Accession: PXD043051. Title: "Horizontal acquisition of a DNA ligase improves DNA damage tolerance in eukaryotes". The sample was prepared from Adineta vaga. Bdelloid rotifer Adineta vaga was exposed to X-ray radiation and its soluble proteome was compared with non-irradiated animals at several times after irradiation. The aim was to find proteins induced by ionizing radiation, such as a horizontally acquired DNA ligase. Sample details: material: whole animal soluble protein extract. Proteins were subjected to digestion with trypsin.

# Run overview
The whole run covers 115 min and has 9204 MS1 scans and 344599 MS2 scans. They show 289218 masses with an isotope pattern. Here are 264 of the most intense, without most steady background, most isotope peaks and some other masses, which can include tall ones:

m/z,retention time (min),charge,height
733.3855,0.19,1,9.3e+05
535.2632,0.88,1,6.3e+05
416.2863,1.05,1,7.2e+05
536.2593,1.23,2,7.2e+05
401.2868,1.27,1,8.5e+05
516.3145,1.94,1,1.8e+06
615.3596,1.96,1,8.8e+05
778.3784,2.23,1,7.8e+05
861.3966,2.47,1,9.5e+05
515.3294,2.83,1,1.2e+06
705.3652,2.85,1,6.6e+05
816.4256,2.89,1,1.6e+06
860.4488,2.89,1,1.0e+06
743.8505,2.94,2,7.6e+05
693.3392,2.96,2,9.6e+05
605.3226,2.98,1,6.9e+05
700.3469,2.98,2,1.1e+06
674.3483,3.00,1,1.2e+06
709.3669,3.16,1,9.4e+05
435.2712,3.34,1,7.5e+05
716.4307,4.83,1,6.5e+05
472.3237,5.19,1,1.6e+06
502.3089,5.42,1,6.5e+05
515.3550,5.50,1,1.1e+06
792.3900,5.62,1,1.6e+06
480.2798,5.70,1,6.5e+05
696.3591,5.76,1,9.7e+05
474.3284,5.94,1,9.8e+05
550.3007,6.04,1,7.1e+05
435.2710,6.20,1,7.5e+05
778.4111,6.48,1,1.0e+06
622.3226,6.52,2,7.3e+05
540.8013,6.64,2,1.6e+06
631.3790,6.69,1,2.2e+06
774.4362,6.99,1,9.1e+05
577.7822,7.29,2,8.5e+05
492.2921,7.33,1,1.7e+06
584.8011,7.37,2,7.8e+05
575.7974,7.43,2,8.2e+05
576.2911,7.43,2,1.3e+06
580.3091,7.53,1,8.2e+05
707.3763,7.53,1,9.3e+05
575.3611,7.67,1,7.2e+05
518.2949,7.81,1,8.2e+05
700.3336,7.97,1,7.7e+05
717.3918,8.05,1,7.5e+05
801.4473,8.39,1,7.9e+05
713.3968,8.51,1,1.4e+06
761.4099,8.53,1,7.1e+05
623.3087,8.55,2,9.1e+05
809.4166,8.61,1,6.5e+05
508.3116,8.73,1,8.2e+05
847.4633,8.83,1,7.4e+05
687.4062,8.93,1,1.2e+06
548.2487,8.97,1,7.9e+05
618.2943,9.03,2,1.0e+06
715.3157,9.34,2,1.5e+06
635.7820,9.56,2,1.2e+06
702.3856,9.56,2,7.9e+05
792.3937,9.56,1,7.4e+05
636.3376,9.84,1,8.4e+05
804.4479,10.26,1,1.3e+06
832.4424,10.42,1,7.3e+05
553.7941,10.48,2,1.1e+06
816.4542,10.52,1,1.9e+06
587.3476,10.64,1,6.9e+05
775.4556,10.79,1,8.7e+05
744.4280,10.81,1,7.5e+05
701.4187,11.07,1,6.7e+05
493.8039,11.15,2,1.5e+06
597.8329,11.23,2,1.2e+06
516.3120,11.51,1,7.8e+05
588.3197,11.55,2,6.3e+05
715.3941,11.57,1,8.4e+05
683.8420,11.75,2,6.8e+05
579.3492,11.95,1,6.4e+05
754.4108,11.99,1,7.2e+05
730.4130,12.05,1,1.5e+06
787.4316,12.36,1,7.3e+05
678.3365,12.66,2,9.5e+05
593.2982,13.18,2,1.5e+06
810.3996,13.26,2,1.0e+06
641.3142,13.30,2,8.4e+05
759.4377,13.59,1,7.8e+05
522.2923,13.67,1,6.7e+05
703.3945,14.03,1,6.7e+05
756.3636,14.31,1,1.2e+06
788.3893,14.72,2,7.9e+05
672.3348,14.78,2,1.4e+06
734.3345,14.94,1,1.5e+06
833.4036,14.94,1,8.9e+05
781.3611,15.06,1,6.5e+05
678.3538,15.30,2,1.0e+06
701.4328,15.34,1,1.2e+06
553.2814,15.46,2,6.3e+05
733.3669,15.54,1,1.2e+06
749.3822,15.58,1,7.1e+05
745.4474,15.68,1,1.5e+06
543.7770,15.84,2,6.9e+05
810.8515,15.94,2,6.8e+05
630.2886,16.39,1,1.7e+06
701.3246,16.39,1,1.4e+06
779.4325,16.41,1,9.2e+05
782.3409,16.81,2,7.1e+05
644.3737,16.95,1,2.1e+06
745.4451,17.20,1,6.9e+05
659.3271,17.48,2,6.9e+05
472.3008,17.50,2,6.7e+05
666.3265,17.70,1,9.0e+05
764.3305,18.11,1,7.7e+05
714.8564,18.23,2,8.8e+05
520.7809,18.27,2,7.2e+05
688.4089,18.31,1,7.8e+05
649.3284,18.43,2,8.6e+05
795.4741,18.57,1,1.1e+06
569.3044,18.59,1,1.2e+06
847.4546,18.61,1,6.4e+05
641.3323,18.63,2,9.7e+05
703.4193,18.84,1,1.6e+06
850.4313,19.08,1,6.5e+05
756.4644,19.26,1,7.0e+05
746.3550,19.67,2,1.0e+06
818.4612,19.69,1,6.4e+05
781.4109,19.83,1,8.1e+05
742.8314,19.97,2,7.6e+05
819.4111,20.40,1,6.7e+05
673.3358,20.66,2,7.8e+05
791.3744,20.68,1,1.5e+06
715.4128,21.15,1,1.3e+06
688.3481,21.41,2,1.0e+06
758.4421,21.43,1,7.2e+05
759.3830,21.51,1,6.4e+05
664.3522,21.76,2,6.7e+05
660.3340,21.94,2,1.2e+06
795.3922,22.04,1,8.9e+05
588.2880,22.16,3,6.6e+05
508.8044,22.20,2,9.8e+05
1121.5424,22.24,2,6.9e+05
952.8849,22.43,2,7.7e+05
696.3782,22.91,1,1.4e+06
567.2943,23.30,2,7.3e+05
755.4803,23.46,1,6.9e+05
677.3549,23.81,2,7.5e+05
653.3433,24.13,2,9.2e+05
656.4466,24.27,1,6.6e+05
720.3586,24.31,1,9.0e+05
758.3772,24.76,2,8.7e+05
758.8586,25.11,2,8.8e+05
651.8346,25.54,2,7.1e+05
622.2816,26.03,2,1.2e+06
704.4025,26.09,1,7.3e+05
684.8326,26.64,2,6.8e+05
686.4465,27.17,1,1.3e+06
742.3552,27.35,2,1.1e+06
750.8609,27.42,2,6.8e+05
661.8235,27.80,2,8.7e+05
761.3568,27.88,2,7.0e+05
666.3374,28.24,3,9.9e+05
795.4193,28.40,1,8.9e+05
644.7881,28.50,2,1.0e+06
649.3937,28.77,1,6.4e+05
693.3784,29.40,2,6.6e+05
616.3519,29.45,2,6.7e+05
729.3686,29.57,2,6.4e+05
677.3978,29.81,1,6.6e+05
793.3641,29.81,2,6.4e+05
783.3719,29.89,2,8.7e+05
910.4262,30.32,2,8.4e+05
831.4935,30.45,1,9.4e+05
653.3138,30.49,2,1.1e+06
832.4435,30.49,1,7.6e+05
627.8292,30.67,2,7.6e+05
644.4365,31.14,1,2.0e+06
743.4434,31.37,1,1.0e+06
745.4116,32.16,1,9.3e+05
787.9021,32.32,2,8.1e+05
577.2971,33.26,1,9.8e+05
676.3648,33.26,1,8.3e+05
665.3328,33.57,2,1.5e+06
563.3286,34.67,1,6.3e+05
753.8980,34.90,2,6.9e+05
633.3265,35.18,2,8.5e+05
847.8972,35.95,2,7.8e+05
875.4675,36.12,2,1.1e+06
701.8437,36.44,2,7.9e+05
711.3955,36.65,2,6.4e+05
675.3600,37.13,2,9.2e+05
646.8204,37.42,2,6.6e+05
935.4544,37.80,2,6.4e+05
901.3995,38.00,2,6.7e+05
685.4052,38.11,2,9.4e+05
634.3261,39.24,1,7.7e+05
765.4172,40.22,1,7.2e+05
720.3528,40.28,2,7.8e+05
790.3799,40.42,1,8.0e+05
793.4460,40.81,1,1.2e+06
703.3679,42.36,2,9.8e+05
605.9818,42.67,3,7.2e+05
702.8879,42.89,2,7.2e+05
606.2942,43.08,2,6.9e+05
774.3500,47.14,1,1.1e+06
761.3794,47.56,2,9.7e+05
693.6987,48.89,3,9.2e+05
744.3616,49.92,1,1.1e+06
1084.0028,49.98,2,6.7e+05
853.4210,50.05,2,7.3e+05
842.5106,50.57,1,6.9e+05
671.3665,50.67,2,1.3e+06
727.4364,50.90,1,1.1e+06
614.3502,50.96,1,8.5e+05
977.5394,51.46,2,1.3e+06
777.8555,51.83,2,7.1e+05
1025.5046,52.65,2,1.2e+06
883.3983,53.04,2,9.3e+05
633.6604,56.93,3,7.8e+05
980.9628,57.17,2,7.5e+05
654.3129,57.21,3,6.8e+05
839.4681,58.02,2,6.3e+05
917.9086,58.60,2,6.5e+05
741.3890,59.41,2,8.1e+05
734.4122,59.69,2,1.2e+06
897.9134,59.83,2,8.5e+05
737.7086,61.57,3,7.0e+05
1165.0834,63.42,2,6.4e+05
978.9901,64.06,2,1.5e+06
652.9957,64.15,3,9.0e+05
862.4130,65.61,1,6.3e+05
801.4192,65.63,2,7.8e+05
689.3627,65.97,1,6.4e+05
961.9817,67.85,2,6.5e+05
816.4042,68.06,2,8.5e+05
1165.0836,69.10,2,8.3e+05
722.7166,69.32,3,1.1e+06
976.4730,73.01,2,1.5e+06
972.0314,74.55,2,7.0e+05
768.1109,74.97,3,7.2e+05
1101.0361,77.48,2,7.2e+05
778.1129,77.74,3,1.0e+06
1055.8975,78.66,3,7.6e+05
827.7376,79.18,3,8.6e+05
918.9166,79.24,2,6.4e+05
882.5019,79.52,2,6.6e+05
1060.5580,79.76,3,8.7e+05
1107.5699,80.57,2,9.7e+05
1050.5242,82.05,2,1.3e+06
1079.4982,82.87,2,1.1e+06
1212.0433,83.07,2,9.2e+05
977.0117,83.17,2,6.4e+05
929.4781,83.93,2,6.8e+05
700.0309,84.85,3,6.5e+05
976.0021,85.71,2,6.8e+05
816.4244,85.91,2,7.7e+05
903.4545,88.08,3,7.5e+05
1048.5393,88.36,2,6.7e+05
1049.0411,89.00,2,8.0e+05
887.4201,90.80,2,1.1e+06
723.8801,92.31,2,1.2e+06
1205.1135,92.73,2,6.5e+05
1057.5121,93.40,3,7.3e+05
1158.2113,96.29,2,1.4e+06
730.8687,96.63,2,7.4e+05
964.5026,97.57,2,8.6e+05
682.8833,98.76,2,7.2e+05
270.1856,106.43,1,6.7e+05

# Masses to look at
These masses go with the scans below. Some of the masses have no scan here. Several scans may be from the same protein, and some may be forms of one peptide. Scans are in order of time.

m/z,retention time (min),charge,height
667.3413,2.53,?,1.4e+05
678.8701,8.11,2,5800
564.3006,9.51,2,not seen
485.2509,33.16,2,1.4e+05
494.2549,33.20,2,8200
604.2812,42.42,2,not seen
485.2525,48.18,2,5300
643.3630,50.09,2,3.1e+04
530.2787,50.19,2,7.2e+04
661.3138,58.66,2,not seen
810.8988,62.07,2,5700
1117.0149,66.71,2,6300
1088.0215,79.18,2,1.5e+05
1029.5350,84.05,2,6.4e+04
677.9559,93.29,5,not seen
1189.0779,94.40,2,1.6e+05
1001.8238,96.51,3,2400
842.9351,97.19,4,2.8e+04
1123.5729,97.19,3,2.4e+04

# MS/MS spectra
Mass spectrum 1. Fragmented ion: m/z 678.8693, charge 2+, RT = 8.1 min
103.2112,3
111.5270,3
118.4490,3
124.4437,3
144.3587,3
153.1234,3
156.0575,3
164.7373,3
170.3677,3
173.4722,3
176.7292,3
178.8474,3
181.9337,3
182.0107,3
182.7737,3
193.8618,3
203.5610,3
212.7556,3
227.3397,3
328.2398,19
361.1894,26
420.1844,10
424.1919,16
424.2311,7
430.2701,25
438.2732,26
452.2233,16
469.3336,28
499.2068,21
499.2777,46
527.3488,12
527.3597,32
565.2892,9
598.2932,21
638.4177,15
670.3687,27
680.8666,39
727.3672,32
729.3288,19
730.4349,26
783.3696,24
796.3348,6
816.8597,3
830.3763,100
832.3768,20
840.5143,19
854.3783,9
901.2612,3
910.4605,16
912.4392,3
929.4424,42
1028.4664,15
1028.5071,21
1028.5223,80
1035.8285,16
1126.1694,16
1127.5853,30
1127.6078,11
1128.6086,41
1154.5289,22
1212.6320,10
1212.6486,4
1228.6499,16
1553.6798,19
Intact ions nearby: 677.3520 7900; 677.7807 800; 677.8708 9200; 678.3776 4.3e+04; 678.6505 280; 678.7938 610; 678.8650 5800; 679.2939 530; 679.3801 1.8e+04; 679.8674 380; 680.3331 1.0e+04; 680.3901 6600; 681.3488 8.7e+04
Best hit: TKVVVTMEHNAK (prob. 60%)
Peak labels:
830.3763 → y7+
1028.5223 → y9+
929.4424 → y8+
527.3597 → b5+
1127.5853 → y10+
670.3687 → parent-NH3++
598.2932 → y5+
729.3288 → y6+
452.2233 → y4-NH3+
912.4392 → y8-NH3+

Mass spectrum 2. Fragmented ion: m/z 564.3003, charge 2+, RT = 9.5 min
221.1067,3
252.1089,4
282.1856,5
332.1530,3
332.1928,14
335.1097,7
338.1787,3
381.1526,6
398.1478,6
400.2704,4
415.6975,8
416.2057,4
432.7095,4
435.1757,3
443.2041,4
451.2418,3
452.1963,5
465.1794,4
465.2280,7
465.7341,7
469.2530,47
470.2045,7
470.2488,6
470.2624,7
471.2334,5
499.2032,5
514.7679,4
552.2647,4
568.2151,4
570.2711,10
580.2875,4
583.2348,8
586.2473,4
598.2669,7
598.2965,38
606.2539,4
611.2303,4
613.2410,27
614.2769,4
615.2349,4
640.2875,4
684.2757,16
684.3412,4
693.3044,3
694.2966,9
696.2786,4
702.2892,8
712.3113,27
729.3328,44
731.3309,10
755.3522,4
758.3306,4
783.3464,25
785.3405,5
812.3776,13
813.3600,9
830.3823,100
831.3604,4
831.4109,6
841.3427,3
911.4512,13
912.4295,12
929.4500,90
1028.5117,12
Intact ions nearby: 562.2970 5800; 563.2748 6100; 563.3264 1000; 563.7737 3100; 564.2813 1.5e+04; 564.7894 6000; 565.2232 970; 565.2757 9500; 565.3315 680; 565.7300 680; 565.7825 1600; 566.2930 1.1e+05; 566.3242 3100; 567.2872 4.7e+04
Best hit: VVVTMEHNAK (prob. 99%)
Peak labels:
830.3823 → y7+
929.4500 → y8+
469.2530 → y4+
729.3328 → y6+
598.2965 → y5+
712.3113 → y6-NH3+
332.1928 → y3+
911.4512 → y8-H2O+
812.3776 → y7-H2O+
912.4295 → y8-NH3+
1028.5117 → y9+
813.3600 → y7-NH3+
415.6975 → y7++
465.7341 → y8++ M+1
465.2280 → y8++
398.1478 → MEH internal
381.1526 → EHN internal
580.2875 → y5-H2O+
252.1089 → HN internal
514.7679 → y9++
451.2418 → y4-H2O+

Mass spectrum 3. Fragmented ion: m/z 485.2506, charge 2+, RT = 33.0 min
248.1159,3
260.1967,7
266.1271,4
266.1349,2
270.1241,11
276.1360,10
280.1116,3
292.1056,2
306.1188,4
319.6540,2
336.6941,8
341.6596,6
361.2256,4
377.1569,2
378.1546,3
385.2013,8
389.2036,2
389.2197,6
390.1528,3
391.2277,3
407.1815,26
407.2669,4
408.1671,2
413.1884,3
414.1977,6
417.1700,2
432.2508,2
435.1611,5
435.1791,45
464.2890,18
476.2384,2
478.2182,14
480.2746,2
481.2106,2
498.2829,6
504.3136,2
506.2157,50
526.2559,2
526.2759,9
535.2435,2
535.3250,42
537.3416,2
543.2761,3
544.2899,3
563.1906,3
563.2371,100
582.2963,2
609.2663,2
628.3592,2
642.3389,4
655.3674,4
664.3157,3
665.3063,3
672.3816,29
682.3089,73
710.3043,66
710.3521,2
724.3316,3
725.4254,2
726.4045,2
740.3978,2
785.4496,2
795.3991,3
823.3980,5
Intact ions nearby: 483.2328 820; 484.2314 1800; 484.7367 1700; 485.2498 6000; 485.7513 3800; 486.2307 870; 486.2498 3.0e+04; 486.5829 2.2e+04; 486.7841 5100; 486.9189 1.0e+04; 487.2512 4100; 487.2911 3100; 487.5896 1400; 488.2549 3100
Best hit: (pyro)-EWHAGFLK (prob. 70%)
Peak labels:
563.2371 → b5+
682.3089 → a6+
710.3043 → b6+
506.2157 → b4+
435.1791 → b3+
535.3250 → y5+
672.3816 → y6+
407.1815 → a3+
464.2890 → y4+
478.2182 → a4+
270.1241 → a2+
276.1360 → AGF internal
336.6941 → y6++
260.1967 → y2+
389.2197 → AGFL internal
823.3980 → b7+
266.1271 → HAG internal
655.3674 → y6-NH3+
407.2669 → y3+
795.3991 → a7+
280.1116 → b2-H2O+
417.1700 → b3-H2O+
535.2435 → a5+
476.2384 → parent-H2O++

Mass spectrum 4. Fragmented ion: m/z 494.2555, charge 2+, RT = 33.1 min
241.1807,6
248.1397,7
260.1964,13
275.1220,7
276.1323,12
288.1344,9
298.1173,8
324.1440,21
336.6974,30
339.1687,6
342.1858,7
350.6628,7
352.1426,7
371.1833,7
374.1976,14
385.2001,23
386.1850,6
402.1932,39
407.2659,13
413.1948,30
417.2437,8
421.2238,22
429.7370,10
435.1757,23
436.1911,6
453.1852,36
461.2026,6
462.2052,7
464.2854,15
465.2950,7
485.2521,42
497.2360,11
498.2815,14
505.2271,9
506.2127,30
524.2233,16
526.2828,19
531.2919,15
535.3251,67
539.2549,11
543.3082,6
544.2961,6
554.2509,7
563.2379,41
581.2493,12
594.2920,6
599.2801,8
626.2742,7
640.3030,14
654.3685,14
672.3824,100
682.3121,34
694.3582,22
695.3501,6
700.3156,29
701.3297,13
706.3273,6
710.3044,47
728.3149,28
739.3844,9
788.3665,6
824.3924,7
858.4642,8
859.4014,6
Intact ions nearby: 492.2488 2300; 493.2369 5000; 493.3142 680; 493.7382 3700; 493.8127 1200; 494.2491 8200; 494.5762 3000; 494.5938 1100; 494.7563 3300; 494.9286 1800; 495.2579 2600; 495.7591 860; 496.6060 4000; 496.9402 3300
Best hit: EWHAGFLK (prob. 99%)
Peak labels:
672.3824 → y6+
535.3251 → y5+
710.3044 → b6-H2O+
485.2521 → parent-H2O++
563.2379 → b5-H2O+
453.1852 → b3+
336.6974 → y6++
506.2127 → b4-H2O+
413.1948 → HAGF internal
700.3156 → a6+
728.3149 → b6+
435.1757 → b3-H2O+
421.2238 → y7-NH3++
324.1440 → WH internal
524.2233 → b4+
464.2854 → y4+
260.1964 → y2+
407.2659 → y3+
581.2493 → b5+
276.1323 → AGF internal
429.7370 → y7++
288.1344 → a2+
298.1173 → b2-H2O+
858.4642 → y7+

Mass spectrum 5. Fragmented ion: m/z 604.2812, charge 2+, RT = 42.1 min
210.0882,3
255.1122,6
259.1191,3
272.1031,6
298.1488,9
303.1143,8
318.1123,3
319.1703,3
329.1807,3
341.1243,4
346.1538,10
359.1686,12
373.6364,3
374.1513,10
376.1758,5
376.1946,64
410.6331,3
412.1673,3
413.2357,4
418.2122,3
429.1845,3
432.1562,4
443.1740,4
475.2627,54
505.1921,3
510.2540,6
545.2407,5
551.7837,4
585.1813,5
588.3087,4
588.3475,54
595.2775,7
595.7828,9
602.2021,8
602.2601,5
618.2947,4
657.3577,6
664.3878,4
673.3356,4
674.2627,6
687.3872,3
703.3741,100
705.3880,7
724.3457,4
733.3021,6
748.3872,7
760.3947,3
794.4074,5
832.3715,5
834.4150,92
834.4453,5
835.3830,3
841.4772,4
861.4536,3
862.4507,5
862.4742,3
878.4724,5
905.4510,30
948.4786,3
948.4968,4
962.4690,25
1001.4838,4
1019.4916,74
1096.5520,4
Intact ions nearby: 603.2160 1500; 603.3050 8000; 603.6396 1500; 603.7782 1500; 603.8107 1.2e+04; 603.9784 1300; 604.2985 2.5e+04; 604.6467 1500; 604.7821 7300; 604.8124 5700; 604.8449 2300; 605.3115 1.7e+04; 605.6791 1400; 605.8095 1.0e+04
Best hit: GMGGAMDLVGSGR (prob. 99%)
Peak labels:
703.3741 → y7+
834.4150 → y8+
1019.4916 → y11+
376.1946 → y4+
475.2627 → y5+
588.3475 → y6+
905.4510 → y9+
962.4690 → y10+
359.1686 → y4-NH3+
374.1513 → b5+
346.1538 → a5+
595.7828 → parent-H2O++ M+1
602.2021 → b7-H2O+
303.1143 → b4+
595.2775 → parent-H2O++
733.3021 → b8+
510.2540 → y11++
832.3715 → b9+
1001.4838 → y11-H2O+
319.1703 → y3+
318.1123 → AMD internal
505.1921 → b6+

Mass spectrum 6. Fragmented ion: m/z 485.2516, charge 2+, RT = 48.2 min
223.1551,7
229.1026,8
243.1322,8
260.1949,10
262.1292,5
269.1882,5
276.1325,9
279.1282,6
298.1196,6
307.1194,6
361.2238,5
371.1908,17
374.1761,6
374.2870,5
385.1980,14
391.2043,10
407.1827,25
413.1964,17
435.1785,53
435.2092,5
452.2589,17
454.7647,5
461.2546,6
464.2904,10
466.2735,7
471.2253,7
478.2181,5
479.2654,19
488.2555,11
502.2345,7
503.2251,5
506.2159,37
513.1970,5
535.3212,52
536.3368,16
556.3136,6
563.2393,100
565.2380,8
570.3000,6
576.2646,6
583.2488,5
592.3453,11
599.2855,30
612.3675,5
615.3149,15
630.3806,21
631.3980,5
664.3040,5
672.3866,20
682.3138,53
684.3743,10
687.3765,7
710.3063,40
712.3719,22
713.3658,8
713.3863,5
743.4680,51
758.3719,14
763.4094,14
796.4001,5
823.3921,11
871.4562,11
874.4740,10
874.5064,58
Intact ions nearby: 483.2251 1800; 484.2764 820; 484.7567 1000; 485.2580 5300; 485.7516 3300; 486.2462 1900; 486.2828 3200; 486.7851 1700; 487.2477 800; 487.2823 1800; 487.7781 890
Relative to scan 4, this peptide measures about 18.01 Da lighter. Recurring here: that scan's y2+, y4+, y5+ and y6+. Moved by the same mass: that scan's b3+ to 435.1785, b4+ to 506.2159, b5+ to 563.2393, b6+ to 710.3063.
Best hit: (pyro)-EWHAGFLK (prob. 65%)
Peak labels:
563.2393 → b5+
435.1785 → b3+
682.3138 → a6+
535.3212 → y5+
710.3063 → b6+
506.2159 → b4+
407.1827 → a3+
672.3866 → y6+
413.1964 → HAGF internal
823.3921 → b7+
464.2904 → y4+
260.1949 → y2+
276.1325 → AGF internal
298.1196 → b2+
478.2181 → a4+

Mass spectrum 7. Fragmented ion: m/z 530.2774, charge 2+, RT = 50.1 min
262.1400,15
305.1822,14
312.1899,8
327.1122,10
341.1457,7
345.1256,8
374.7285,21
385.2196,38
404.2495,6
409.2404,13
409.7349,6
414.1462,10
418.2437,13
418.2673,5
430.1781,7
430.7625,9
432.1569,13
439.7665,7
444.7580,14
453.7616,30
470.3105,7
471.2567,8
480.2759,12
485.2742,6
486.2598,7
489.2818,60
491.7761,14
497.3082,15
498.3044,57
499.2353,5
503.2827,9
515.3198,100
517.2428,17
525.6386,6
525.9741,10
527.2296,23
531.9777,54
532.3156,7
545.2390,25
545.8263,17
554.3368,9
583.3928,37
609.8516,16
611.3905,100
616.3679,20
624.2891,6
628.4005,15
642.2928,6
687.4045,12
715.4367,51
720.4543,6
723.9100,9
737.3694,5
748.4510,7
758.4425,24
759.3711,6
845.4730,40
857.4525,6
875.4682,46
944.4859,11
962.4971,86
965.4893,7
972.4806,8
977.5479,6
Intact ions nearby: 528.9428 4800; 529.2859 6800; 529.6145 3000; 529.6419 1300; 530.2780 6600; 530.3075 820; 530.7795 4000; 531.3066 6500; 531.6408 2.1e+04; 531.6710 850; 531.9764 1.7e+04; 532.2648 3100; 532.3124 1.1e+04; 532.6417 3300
Best hit: PSC(cam)SLPLTGK (prob. 99%)
Peak labels:
515.3198 → y5+
962.4971 → y9+
715.4367 → y7+
875.4682 → y8+
545.2390 → b5+
527.2296 → b5-H2O+
517.2428 → a5+
628.4005 → y6+
497.3082 → y5-H2O+
305.1822 → y3+
432.1569 → b4+
944.4859 → y9-H2O+
327.1122 → b3-H2O+
414.1462 → b4-H2O+
312.1899 → PLT internal
345.1256 → b3+
642.2928 → b6+
857.4525 → y8-H2O+
737.3694 → b7-H2O+
418.2673 → y4+

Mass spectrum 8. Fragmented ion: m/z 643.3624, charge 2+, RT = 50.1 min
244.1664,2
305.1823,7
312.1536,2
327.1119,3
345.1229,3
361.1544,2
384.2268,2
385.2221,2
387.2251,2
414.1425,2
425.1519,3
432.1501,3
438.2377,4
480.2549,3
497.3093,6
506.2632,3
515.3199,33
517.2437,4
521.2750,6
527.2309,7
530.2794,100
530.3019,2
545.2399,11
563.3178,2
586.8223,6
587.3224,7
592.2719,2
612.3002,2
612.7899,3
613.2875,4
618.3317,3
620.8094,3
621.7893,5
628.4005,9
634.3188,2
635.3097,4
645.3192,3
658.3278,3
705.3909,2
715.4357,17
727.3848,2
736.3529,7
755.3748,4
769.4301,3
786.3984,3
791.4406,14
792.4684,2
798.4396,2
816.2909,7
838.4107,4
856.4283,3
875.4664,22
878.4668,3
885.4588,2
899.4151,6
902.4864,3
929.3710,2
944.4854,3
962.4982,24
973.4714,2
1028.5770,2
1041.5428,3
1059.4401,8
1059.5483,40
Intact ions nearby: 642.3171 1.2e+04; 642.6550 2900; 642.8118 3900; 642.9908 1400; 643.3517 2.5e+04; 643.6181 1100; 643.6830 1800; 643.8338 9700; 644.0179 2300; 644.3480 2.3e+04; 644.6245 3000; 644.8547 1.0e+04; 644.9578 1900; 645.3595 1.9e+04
Relative to scan 7, the neutral mass is about 226.17 Da heavier. Shared peaks include scan 7's y3+, y5+, y6+, y7+, y8+ and y9+. Shifted by that mass: that scan's b4+ to 658.3278 (b6+ here).
Best hit: ILPSC(cam)SLPLTGK (prob. 99%)
Peak labels:
530.2794 → y10++
1059.5483 → y10+
515.3199 → y5+
962.4982 → y9+
875.4664 → y8+
715.4357 → y7+
545.2399 → PSC(cam)SL internal
628.4005 → y6+
305.1823 → y3+
587.3224 → y11++ M+1
586.8223 → y11++
521.2750 → y10-H2O++
497.3093 → y5-H2O+
438.2377 → y8++
327.1119 → PSC(cam)-H2O internal
345.1229 → PSC(cam) internal
944.4854 → y9-H2O+
658.3278 → b6+
1041.5428 → y10-H2O+
361.1544 → C(cam)SL internal

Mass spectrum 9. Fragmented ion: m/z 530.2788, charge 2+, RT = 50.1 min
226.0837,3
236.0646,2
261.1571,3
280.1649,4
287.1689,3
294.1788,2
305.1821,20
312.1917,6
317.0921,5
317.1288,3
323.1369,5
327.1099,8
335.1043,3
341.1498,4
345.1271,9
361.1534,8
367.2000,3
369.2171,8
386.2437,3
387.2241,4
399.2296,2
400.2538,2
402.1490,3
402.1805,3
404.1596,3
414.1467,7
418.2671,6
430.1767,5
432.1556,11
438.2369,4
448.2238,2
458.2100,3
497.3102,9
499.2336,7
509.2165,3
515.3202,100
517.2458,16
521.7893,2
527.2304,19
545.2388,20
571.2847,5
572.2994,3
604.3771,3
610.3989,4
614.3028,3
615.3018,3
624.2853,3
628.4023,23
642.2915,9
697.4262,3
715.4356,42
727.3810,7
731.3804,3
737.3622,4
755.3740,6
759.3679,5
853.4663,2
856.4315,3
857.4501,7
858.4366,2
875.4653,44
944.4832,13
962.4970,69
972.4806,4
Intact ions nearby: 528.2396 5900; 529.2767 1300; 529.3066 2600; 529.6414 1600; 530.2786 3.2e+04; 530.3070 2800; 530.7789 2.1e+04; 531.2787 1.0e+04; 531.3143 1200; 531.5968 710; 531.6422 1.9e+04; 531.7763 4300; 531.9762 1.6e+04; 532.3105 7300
The same precursor as scan 7 and at about the same time. The peaks in common include scan 7's b6+, y3+, y4+, y5+, y6+, y7+, y8+ and y9+.
Best hit: PSC(cam)SLPLTGK (prob. 99%)
Peak labels:
515.3202 → y5+
962.4970 → y9+
875.4653 → y8+
715.4356 → y7+
628.4023 → y6+
545.2388 → b5+
305.1821 → y3+
527.2304 → b5-H2O+
517.2458 → a5+
944.4832 → y9-H2O+
432.1556 → b4+
345.1271 → b3+
642.2915 → b6+
497.3102 → y5-H2O+
361.1534 → C(cam)SL internal
327.1099 → b3-H2O+
857.4501 → y8-H2O+
727.3810 → a7+
414.1467 → b4-H2O+
312.1917 → PLT internal
755.3740 → b7+
418.2671 → y4+
317.0921 → SC(cam)S-H2O internal
438.2369 → y8++
737.3622 → b7-H2O+
610.3989 → y6-H2O+
624.2853 → b6-H2O+
458.2100 → C(cam)SLP internal
317.1288 → a3+
287.1689 → y3-H2O+
856.4315 → b8+
697.4262 → y7-H2O+
335.1043 → SC(cam)S internal
404.1596 → a4+
294.1788 → PLT-H2O internal
858.4366 → y8-NH3+
400.2538 → y4-H2O+

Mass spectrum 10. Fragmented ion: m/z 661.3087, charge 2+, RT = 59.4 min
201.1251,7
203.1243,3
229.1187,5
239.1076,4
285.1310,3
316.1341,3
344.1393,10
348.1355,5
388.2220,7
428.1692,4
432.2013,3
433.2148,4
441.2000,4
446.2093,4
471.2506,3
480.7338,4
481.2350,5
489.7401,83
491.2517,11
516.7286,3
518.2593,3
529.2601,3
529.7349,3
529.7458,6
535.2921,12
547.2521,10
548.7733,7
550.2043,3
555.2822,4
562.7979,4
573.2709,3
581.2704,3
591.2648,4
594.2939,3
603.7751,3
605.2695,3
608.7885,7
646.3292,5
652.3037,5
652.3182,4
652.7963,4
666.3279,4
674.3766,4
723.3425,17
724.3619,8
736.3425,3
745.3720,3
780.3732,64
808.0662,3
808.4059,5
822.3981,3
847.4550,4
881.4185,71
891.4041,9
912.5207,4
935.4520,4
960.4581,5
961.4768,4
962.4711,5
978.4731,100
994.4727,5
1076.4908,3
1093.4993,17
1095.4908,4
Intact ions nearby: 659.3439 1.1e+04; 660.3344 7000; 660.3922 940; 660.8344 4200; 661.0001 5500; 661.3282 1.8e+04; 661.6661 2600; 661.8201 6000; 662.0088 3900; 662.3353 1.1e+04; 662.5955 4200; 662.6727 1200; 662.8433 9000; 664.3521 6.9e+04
Best hit: DLDPTGGMFSGPK (prob. 99%)
Peak labels:
978.4731 → y10+
489.7401 → y10++
881.4185 → y9+
780.3732 → y8+
1093.4993 → y11+
723.3425 → y7+
535.2921 → y5+
547.2521 → y11++
201.1251 → a2+
388.2220 → y4+
652.3037 → parent-H2O++
960.4581 → y10-H2O+
229.1187 → b2+
591.2648 → PTGGMF internal
441.2000 → b4+
652.7963 → parent-NH3++
666.3279 → y6+
480.7338 → y10-H2O++
518.2593 → y5-NH3+

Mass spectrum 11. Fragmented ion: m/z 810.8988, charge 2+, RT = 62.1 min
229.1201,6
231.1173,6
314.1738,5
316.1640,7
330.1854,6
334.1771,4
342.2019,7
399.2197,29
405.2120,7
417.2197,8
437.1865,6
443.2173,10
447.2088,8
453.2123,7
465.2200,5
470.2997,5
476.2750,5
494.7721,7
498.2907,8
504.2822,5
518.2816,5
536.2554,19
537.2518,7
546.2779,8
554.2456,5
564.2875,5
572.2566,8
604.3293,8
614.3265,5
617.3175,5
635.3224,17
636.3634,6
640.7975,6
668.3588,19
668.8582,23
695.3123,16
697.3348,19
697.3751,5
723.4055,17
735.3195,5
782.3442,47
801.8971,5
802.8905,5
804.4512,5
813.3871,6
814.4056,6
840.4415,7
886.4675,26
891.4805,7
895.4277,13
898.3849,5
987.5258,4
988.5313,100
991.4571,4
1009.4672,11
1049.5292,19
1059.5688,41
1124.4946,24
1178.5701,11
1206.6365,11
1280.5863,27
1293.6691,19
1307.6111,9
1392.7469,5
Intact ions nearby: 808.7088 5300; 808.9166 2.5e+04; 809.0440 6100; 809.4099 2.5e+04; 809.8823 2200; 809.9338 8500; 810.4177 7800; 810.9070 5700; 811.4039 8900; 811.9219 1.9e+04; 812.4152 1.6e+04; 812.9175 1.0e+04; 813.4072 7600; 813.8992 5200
Best hit: AEIEEYYSNYLVK (prob. 99%)
Peak labels:
886.4675 → y7+
1049.5292 → y8+
723.4055 → y6+
1178.5701 → y9+
443.2173 → b4+
1307.6111 → y10+
572.2566 → b5+
636.3634 → y5+
554.2456 → b5-H2O+
314.1738 → b3+
735.3195 → b6+
898.3849 → b7+
801.8971 → parent-H2O++

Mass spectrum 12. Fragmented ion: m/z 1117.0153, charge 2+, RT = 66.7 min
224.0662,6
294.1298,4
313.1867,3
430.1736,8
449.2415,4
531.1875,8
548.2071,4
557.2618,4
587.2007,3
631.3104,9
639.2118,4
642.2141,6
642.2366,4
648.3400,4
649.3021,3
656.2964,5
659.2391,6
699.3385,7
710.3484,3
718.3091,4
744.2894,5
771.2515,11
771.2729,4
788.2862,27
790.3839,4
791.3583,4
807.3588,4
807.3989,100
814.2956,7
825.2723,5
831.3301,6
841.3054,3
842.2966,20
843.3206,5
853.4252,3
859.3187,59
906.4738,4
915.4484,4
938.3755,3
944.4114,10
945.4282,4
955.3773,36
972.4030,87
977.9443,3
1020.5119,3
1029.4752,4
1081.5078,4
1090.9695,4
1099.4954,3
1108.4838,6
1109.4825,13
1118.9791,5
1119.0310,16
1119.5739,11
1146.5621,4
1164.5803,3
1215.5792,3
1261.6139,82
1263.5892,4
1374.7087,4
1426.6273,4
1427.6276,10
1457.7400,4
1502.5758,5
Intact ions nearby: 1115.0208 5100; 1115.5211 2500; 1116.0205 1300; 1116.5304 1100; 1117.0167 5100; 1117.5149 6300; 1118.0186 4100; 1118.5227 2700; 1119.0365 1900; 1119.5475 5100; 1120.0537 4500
Best hit: DNWDQEALPGSNVPFNTNSK (prob. 99%)
Peak labels:
807.3989 → y7+
972.4030 → b8+
1261.6139 → y12+
859.3187 → b7+
955.3773 → b8-NH3+
788.2862 → b6+
842.2966 → b7-NH3+
771.2515 → b6-NH3+
944.4114 → a8+
631.3104 → y12++
430.1736 → WDQ internal
531.1875 → b4+
1108.4838 → parent-NH3++
831.3301 → a7+
642.2141 → b5-NH3+
659.2391 → b5+
1426.6273 → b13+
906.4738 → y8+
449.2415 → y4+
790.3839 → y7-NH3+
1146.5621 → y11-H2O+
1374.7087 → y13+
841.3054 → b7-H2O+
1020.5119 → y9+
1164.5803 → y11+
710.3484 → y6+

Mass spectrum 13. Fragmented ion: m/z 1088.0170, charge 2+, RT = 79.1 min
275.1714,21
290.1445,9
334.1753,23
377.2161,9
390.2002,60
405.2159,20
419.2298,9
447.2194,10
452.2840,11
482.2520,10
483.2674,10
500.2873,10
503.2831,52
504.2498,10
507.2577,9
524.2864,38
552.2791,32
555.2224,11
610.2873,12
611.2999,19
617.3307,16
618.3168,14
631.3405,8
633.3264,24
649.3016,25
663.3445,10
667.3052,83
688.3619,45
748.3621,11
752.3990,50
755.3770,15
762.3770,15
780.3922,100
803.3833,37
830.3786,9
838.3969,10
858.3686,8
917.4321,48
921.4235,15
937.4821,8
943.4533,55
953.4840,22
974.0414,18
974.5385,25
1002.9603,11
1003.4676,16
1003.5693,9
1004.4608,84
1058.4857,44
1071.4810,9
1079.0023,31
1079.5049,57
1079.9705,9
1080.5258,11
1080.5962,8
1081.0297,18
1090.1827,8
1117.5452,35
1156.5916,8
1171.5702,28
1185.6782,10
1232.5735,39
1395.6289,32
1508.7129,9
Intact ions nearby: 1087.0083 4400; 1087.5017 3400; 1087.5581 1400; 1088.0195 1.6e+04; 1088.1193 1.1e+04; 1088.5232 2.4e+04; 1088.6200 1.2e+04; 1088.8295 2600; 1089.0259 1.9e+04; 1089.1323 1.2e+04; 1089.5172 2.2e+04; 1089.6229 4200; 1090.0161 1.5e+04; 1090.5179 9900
Best hit: LGLAFEM(ox)YDISNDGQIDQK picked at isotope +2 (prob. 99%)
Peak labels:
1004.4608 → y9+
390.2002 → y3+
503.2831 → y4+
917.4321 → y8+
688.3619 → y6+
1232.5735 → y11+
803.3833 → y7+
1117.5452 → y10+
1395.6289 → y12+
275.1714 → y2+
631.3405 → b6+

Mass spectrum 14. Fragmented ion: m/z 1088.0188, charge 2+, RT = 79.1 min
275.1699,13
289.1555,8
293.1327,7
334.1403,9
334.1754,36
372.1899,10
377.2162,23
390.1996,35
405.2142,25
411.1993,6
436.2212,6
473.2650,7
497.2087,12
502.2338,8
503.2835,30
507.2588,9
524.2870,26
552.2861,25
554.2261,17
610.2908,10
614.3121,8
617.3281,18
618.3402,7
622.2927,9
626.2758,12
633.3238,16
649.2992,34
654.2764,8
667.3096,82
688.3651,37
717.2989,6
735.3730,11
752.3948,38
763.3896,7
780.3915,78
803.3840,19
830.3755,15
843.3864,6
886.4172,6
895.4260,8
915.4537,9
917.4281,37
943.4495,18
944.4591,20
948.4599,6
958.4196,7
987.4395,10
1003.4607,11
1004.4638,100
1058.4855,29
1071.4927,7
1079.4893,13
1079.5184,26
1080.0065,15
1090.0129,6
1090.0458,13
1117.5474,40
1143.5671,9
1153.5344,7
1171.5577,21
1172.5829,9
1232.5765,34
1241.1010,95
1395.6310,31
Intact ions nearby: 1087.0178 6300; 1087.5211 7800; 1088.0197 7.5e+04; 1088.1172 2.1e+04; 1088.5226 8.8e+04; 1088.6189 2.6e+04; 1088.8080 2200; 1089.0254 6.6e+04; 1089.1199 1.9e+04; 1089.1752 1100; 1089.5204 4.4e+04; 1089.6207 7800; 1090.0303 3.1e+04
Best hit: LGLAFEM(ox)YDISNDGQIDQK picked at isotope +2 (prob. 99%)
Peak labels:
1004.4638 → y9+
1117.5474 → y10+
917.4281 → y8+
688.3651 → y6+
390.1996 → y3+
1232.5765 → y11+
1395.6310 → y12+
503.2835 → y4+
803.3840 → y7+
275.1699 → y2+
987.4395 → y9-NH3+
372.1899 → y3-H2O+
614.3121 → y5-NH3+

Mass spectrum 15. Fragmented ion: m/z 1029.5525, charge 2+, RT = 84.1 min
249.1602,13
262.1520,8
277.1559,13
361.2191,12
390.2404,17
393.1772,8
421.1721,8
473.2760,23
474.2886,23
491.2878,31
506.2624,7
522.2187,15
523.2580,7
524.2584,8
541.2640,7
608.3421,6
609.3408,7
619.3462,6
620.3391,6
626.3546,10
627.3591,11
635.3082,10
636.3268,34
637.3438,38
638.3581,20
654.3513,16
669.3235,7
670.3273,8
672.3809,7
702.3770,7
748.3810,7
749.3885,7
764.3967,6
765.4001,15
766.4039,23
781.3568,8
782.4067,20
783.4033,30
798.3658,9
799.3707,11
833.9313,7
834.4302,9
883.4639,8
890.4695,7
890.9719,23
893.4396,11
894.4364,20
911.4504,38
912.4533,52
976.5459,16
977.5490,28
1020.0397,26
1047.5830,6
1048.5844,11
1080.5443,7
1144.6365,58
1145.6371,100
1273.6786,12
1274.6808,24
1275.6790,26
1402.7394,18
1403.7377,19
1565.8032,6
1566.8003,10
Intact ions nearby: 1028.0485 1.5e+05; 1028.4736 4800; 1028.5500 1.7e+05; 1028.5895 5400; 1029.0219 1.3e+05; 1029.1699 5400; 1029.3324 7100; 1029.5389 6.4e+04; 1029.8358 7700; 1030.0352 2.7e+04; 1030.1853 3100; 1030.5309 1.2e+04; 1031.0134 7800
Best hit: unknown
Some peaks fit a peptide that may have been co-isolated: YLLTYQEPAPIEYIVSR/2 at m/z 1028.05, with y2+ 262.1520, b2+ 277.1559, y3+ 361.2191, b3+ 390.2404, b4+ 491.2878, b5+ 654.3513, y6+ 766.4039, b6+ 782.4067, b7+ 911.4504, y8+ 976.5459, y9+ 1047.5830, y10+ 1144.6365, y11+ 1273.6786

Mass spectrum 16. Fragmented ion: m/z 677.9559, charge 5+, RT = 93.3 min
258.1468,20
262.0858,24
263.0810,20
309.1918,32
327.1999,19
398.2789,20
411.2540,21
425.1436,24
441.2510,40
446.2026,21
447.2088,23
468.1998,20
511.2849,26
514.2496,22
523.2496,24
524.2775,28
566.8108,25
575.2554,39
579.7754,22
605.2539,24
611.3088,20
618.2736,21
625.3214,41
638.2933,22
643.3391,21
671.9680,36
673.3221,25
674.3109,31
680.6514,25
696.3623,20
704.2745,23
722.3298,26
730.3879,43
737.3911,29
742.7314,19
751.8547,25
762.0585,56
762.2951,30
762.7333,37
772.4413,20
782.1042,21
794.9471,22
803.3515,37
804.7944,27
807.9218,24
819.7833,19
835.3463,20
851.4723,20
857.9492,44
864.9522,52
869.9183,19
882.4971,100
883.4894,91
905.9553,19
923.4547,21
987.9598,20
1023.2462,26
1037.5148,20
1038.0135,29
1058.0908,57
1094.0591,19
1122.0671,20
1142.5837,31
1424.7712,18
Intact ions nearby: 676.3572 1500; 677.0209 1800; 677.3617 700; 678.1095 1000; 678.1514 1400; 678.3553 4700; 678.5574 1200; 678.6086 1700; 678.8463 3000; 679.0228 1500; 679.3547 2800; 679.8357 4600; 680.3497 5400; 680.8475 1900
Best hit: C(cam)TIAEVEEIVEVGELKPDEIHIPNIFVHR (prob. 90%)
Peak labels:
882.4971 → y7+
575.2554 → b5+
803.3515 → b7+
674.3109 → b6+
262.0858 → b2+
411.2540 → y3+
446.2026 → b4+

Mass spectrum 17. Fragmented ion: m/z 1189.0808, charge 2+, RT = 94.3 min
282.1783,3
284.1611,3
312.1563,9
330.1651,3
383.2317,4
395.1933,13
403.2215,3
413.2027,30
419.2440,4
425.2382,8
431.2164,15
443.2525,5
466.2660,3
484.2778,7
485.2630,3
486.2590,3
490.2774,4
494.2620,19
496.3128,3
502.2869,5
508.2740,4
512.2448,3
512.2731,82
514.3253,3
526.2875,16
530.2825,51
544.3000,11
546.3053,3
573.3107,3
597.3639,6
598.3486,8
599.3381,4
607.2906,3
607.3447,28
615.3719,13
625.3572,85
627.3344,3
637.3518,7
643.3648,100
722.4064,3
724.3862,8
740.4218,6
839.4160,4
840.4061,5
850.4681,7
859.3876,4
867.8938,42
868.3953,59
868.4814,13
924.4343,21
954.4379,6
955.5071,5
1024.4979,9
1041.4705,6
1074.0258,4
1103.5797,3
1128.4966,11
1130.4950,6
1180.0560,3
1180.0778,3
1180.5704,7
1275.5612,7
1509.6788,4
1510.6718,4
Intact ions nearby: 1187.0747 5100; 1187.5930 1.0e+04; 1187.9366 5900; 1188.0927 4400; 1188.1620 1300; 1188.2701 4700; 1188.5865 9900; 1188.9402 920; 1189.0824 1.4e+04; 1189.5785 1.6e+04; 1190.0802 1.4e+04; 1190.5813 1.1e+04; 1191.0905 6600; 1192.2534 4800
Best hit: ETVTVLPGASFFSSDDSFAMIR (prob. 99%)
Peak labels:
643.3648 → b6+
625.3572 → b6-H2O+
512.2731 → b5-H2O+
868.3953 → y16++ M+1
530.2825 → b5+
867.8938 → y16++
413.2027 → b4-H2O+
924.4343 → y17++
431.2164 → b4+
868.4814 → b9+
615.3719 → a6+
1128.4966 → y10+
1024.4979 → y19++
312.1563 → b3-H2O+
724.3862 → y6+
1180.5704 → parent-NH3++
850.4681 → b9-H2O+
1275.5612 → y11+
637.3518 → y5+
740.4218 → b7+
1041.4705 → y9+
954.4379 → y8+
955.5071 → b10+
502.2869 → a5+
1510.6718 → y13+ M+1
859.3876 → y16-NH3++
490.2774 → y4+
1074.0258 → y20++
1509.6788 → y13+
419.2440 → y3+
839.4160 → y7+
330.1651 → b3+
403.2215 → a4+
1180.0778 → parent-H2O++
607.2906 → PGASFF internal
722.4064 → b7-H2O+

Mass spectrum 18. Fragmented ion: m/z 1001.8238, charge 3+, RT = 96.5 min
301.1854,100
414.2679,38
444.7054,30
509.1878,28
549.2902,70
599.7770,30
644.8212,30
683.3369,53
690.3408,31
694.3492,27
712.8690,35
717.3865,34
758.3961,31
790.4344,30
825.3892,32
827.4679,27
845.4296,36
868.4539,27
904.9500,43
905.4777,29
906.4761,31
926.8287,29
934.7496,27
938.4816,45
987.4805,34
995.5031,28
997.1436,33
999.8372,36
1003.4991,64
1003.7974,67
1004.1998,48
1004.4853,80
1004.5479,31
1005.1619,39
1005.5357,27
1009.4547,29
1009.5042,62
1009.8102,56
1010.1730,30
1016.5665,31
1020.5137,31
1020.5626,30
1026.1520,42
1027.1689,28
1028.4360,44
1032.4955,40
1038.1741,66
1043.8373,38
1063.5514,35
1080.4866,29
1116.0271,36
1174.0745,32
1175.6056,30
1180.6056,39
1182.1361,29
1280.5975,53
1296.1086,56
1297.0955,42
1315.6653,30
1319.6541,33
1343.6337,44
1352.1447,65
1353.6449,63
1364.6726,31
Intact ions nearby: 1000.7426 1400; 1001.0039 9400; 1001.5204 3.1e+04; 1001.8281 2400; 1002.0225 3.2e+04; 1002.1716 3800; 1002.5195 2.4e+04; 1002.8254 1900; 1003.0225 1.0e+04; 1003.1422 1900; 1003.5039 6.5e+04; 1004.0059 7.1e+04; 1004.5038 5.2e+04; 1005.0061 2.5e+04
Best hit: GGHIDLTMLGAMQVSQYGDLANWMIPGK (prob. 90%)
Peak labels:
301.1854 → y3+
1352.1447 → b25++
938.4816 → b9+
1343.6337 → b25-NH3++
414.2679 → y4+
845.4296 → y7+
712.8690 → b14++
825.3892 → b8+
1364.6726 → y12+
995.5031 → b10+
694.3492 → b7+

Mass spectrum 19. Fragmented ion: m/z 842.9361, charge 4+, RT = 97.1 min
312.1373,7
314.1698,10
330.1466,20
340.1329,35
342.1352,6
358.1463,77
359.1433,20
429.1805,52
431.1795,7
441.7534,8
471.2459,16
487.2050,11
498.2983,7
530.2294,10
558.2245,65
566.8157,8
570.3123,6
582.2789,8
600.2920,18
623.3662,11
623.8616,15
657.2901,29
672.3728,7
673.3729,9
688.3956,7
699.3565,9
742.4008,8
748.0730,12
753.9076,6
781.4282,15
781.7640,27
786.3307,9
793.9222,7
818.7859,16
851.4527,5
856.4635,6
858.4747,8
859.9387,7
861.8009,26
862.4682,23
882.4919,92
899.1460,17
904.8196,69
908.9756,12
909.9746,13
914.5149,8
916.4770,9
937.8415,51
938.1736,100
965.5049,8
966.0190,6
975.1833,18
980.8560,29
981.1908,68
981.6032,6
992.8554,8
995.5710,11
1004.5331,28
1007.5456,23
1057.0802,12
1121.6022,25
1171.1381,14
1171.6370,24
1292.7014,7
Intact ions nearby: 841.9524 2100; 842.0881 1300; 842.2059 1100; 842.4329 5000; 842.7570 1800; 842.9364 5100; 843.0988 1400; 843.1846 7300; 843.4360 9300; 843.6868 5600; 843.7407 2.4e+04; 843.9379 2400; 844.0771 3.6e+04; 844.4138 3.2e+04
Relative to scan 16, this peptide measures about 17.03 Da lighter. The peaks in common include that scan's y7+. Moved by the same mass: that scan's b4+ to 429.1805, b5+ to 558.2245, b6+ to 657.2901, b7+ to 786.3307.
Best hit: C(pyrocam)TIAEVEEIVEVGELKPDEIHIPNIFVHR (prob. 70%)
Peak labels:
938.1736 → y24+++ M+1
882.4919 → y7+
358.1463 → b3+
904.8196 → y23+++
981.1908 → y25+++ M+1
558.2245 → b5+
429.1805 → b4+
937.8415 → y24+++
340.1329 → b3-H2O+
657.2901 → b6+
980.8560 → y25+++
1004.5331 → y26+++
861.8009 → y22+++
1121.6022 → y19++
1171.6370 → y20++ M+1
1007.5456 → y17++
330.1466 → a3+
818.7859 → y21+++
471.2459 → VEEI internal
1171.1381 → y20++
1057.0802 → y18++
748.0730 → y19+++
487.2050 → EVEE internal
995.5710 → y8+
623.3662 → y10++
314.1698 → IAE internal
530.2294 → a5+
786.3307 → b7+
441.7534 → y7++
566.8157 → y9++
914.5149 → y15++
498.2983 → y8++
793.9222 → y13++

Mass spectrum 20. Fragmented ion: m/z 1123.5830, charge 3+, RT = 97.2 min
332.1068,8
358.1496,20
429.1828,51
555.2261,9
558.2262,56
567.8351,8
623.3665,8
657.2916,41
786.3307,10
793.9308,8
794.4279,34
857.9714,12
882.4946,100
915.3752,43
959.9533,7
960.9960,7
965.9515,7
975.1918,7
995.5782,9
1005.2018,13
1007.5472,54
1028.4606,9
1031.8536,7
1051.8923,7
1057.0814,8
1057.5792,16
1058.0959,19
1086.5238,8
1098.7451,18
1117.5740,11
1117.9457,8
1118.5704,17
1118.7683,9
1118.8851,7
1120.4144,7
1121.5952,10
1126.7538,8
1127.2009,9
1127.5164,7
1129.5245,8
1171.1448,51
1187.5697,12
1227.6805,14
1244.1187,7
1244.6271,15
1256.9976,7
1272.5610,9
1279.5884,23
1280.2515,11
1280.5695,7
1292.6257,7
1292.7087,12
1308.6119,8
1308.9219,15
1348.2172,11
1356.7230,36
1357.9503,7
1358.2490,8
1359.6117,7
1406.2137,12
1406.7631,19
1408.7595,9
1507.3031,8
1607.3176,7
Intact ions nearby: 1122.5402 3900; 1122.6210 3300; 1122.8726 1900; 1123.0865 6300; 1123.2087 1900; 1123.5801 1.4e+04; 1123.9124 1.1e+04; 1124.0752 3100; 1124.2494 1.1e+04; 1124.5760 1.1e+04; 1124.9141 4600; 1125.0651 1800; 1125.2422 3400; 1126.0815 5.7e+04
Against scan 16, the neutral mass is about 17.02 Da lighter. Recurring here: that scan's y7+. Moved by the same mass: that scan's b4+ to 429.1828, b5+ to 558.2262, b6+ to 657.2916, b7+ to 786.3307.
Best hit: C(pyrocam)TIAEVEEIVEVGELKPDEIHIPNIFVHR (prob. 70%)
Peak labels:
882.4946 → y7+
558.2262 → b5+
1007.5472 → y17++
1171.1448 → y20++
429.1828 → b4+
915.3752 → b8+
657.2916 → b6+
1356.7230 → y23++
358.1496 → b3+
1057.5792 → y18++ M+1
1244.6271 → b22++ M+1
1227.6805 → y21++
857.9714 → y14++
1406.2137 → b25++
1187.5697 → b21++
1348.2172 → y23-NH3++
1117.5740 → parent-H2O+++
786.3307 → b7+
1121.5952 → y19++
1028.4606 → b9+
995.5782 → y8+
623.3665 → y10++
1057.0814 → y18++
793.9308 → y13++
1244.1187 → b22++
1292.6257 → b23++
1127.5164 → b10+

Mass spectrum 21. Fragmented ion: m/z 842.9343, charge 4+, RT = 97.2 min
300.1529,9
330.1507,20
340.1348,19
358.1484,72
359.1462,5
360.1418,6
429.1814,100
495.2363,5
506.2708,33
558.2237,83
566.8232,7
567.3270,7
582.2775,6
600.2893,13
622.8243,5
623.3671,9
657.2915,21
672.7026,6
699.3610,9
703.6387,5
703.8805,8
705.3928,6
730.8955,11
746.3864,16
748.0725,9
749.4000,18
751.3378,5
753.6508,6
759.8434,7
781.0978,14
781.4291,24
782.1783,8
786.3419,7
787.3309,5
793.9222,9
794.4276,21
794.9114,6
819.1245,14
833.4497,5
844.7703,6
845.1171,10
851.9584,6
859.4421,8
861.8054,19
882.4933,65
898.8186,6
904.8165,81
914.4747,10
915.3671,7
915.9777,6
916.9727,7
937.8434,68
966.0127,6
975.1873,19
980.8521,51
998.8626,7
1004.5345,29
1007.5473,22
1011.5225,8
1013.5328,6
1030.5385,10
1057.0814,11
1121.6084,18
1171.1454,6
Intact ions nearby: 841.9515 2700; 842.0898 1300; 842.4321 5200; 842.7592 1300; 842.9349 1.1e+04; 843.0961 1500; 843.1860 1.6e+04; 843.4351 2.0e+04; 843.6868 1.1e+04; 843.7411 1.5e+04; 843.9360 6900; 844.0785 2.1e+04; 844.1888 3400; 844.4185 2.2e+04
Compared with scan 16, this peptide measures about 17.04 Da lighter. Shared peaks include scan 16's y7+. Moved by the same mass: scan 16's b5+ to 558.2237, b6+ to 657.2915.
Best hit: C(pyrocam)TIAEVEEIVEVGELKPDEIHIPNIFVHR (prob. 70%)
Peak labels:
429.1814 → b4+
558.2237 → b5+
904.8165 → y23+++
358.1484 → b3+
937.8434 → y24+++
882.4933 → y7+
980.8521 → y25+++
1004.5345 → y26+++
781.4291 → y20+++ M+1
1007.5473 → y17++
657.2915 → b6+
330.1507 → a3+
340.1348 → b3-H2O+
861.8054 → y22+++
1121.6084 → y19++
781.0978 → y20+++
1057.0814 → y18++
793.9222 → y13++
623.3671 → y10++
748.0725 → y19+++
567.3270 → y9++ M+1
566.8232 → y9++
915.3671 → b8+
786.3419 → b7+
753.6508 → y26++++
1171.1454 → y20++

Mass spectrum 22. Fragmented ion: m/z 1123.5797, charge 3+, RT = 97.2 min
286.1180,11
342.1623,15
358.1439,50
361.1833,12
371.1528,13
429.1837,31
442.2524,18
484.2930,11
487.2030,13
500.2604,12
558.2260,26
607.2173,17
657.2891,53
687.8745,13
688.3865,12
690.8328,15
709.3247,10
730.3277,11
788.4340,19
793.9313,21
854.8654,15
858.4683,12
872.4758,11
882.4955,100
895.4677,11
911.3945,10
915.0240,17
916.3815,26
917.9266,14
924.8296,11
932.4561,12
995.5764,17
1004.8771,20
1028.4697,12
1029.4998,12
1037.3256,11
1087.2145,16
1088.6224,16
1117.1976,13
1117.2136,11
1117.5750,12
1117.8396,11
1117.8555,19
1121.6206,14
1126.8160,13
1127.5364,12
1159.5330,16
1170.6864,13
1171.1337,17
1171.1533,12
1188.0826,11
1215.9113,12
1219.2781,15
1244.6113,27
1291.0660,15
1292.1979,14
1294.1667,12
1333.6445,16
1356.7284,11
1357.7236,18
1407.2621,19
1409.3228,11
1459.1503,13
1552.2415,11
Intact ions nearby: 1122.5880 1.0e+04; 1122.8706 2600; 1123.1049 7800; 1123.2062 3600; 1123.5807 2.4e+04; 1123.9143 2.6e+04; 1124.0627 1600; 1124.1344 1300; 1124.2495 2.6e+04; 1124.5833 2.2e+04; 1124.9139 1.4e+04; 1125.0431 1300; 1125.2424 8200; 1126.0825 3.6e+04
Best hit: C(pyrocam)TIAEVEEIVEVGELKPDEIHIPNIFVHR (prob. 40%)
Peak labels:
882.4955 → y7+
657.2891 → b6+
358.1439 → b3+
429.1837 → b4+
558.2260 → b5+
793.9313 → y13++
1357.7236 → y11-NH3+
1171.1337 → y20++
995.5764 → y8+
1121.6206 → y19++
1292.1979 → y22++
487.2030 → EVEE internal
687.8745 → y11++
1117.5750 → parent-H2O+++
1028.4697 → b9+
1127.5364 → b10+
1356.7284 → y23++

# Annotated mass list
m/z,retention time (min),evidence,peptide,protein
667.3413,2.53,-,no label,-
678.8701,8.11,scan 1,TKVVVTMEHNAK (uncertain),"Succinyl-CoA:3-ketoacid-coenzyme A transferase (A0A813UJN3), if the peptide is right"
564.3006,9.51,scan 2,VVVTMEHNAK,Succinyl-CoA:3-ketoacid-coenzyme A transferase (A0A813UJN3)
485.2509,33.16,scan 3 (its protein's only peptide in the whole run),(pyro)-EWHAGFLK (uncertain),"EF-hand domain-containing protein (A0A814NPJ6), if the peptide is right (rests on one peptide)"
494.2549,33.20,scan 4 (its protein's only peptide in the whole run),EWHAGFLK,EF-hand domain-containing protein (A0A814NPJ6) (rests on one peptide)
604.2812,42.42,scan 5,GMGGAMDLVGSGR,Succinyl-CoA:3-ketoacid-coenzyme A transferase (A0A813UJN3)
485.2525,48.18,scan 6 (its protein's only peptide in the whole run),(pyro)-EWHAGFLK (uncertain),"EF-hand domain-containing protein (A0A814NPJ6), if the peptide is right (rests on one peptide)"
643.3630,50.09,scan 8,ILPSC(cam)SLPLTGK,Succinyl-CoA:3-ketoacid-coenzyme A transferase (A0A813UJN3)
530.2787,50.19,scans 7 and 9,PSC(cam)SLPLTGK,Succinyl-CoA:3-ketoacid-coenzyme A transferase (A0A813UJN3)
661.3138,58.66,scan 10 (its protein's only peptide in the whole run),DLDPTGGMFSGPK,Uncharacterized protein (A0A814NQ99) (rests on one peptide)
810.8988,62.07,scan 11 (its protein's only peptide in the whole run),AEIEEYYSNYLVK,Small ribosomal subunit protein uS15m (A0A813MRS3) (rests on one peptide)
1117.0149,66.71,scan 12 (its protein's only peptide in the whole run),DNWDQEALPGSNVPFNTNSK,Cytochrome c oxidase polypeptide VIIc (A0A813XY62) (rests on one peptide)
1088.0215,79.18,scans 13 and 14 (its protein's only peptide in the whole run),LGLAFEM(ox)YDISNDGQIDQK picked at isotope +2,EF-hand domain-containing protein (A0A814NPJ6) (rests on one peptide)
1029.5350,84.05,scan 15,no label,-
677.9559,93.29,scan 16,C(cam)TIAEVEEIVEVGELKPDEIHIPNIFVHR,Succinyl-CoA:3-ketoacid-coenzyme A transferase (A0A813UJN3)
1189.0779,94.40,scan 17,ETVTVLPGASFFSSDDSFAMIR,Succinyl-CoA:3-ketoacid-coenzyme A transferase (A0A813UJN3)
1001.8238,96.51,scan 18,GGHIDLTMLGAMQVSQYGDLANWMIPGK,Succinyl-CoA:3-ketoacid-coenzyme A transferase (A0A813UJN3)
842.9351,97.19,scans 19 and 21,C(pyrocam)TIAEVEEIVEVGELKPDEIHIPNIFVHR (uncertain),"Succinyl-CoA:3-ketoacid-coenzyme A transferase (A0A813UJN3), if the peptide is right"
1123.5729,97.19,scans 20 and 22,C(pyrocam)TIAEVEEIVEVGELKPDEIHIPNIFVHR (uncertain),"Succinyl-CoA:3-ketoacid-coenzyme A transferase (A0A813UJN3), if the peptide is right"

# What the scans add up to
- Scans 2, 5, 7, 8, 9, 16, 17 and 18: 7 peptides of Succinyl-CoA:3-ketoacid-coenzyme A transferase (EDS130_LOCUS6021, A0A813UJN3, Adineta ricciae). These scans cover residues 233-261, 368-417, 421-433, 436-445 and 451-462 of its 523 residues. Scans 1, 19, 20, 21 and 22 may belong here too.
- Scans 4, 13 and 14: 2 peptides of EF-hand domain-containing protein (JYZ213_LOCUS21043, A0A814NPJ6, Adineta steineri). These scans cover residues 34-41 and 106-124 of its 190 residues. Scans 3 and 6 may belong here too.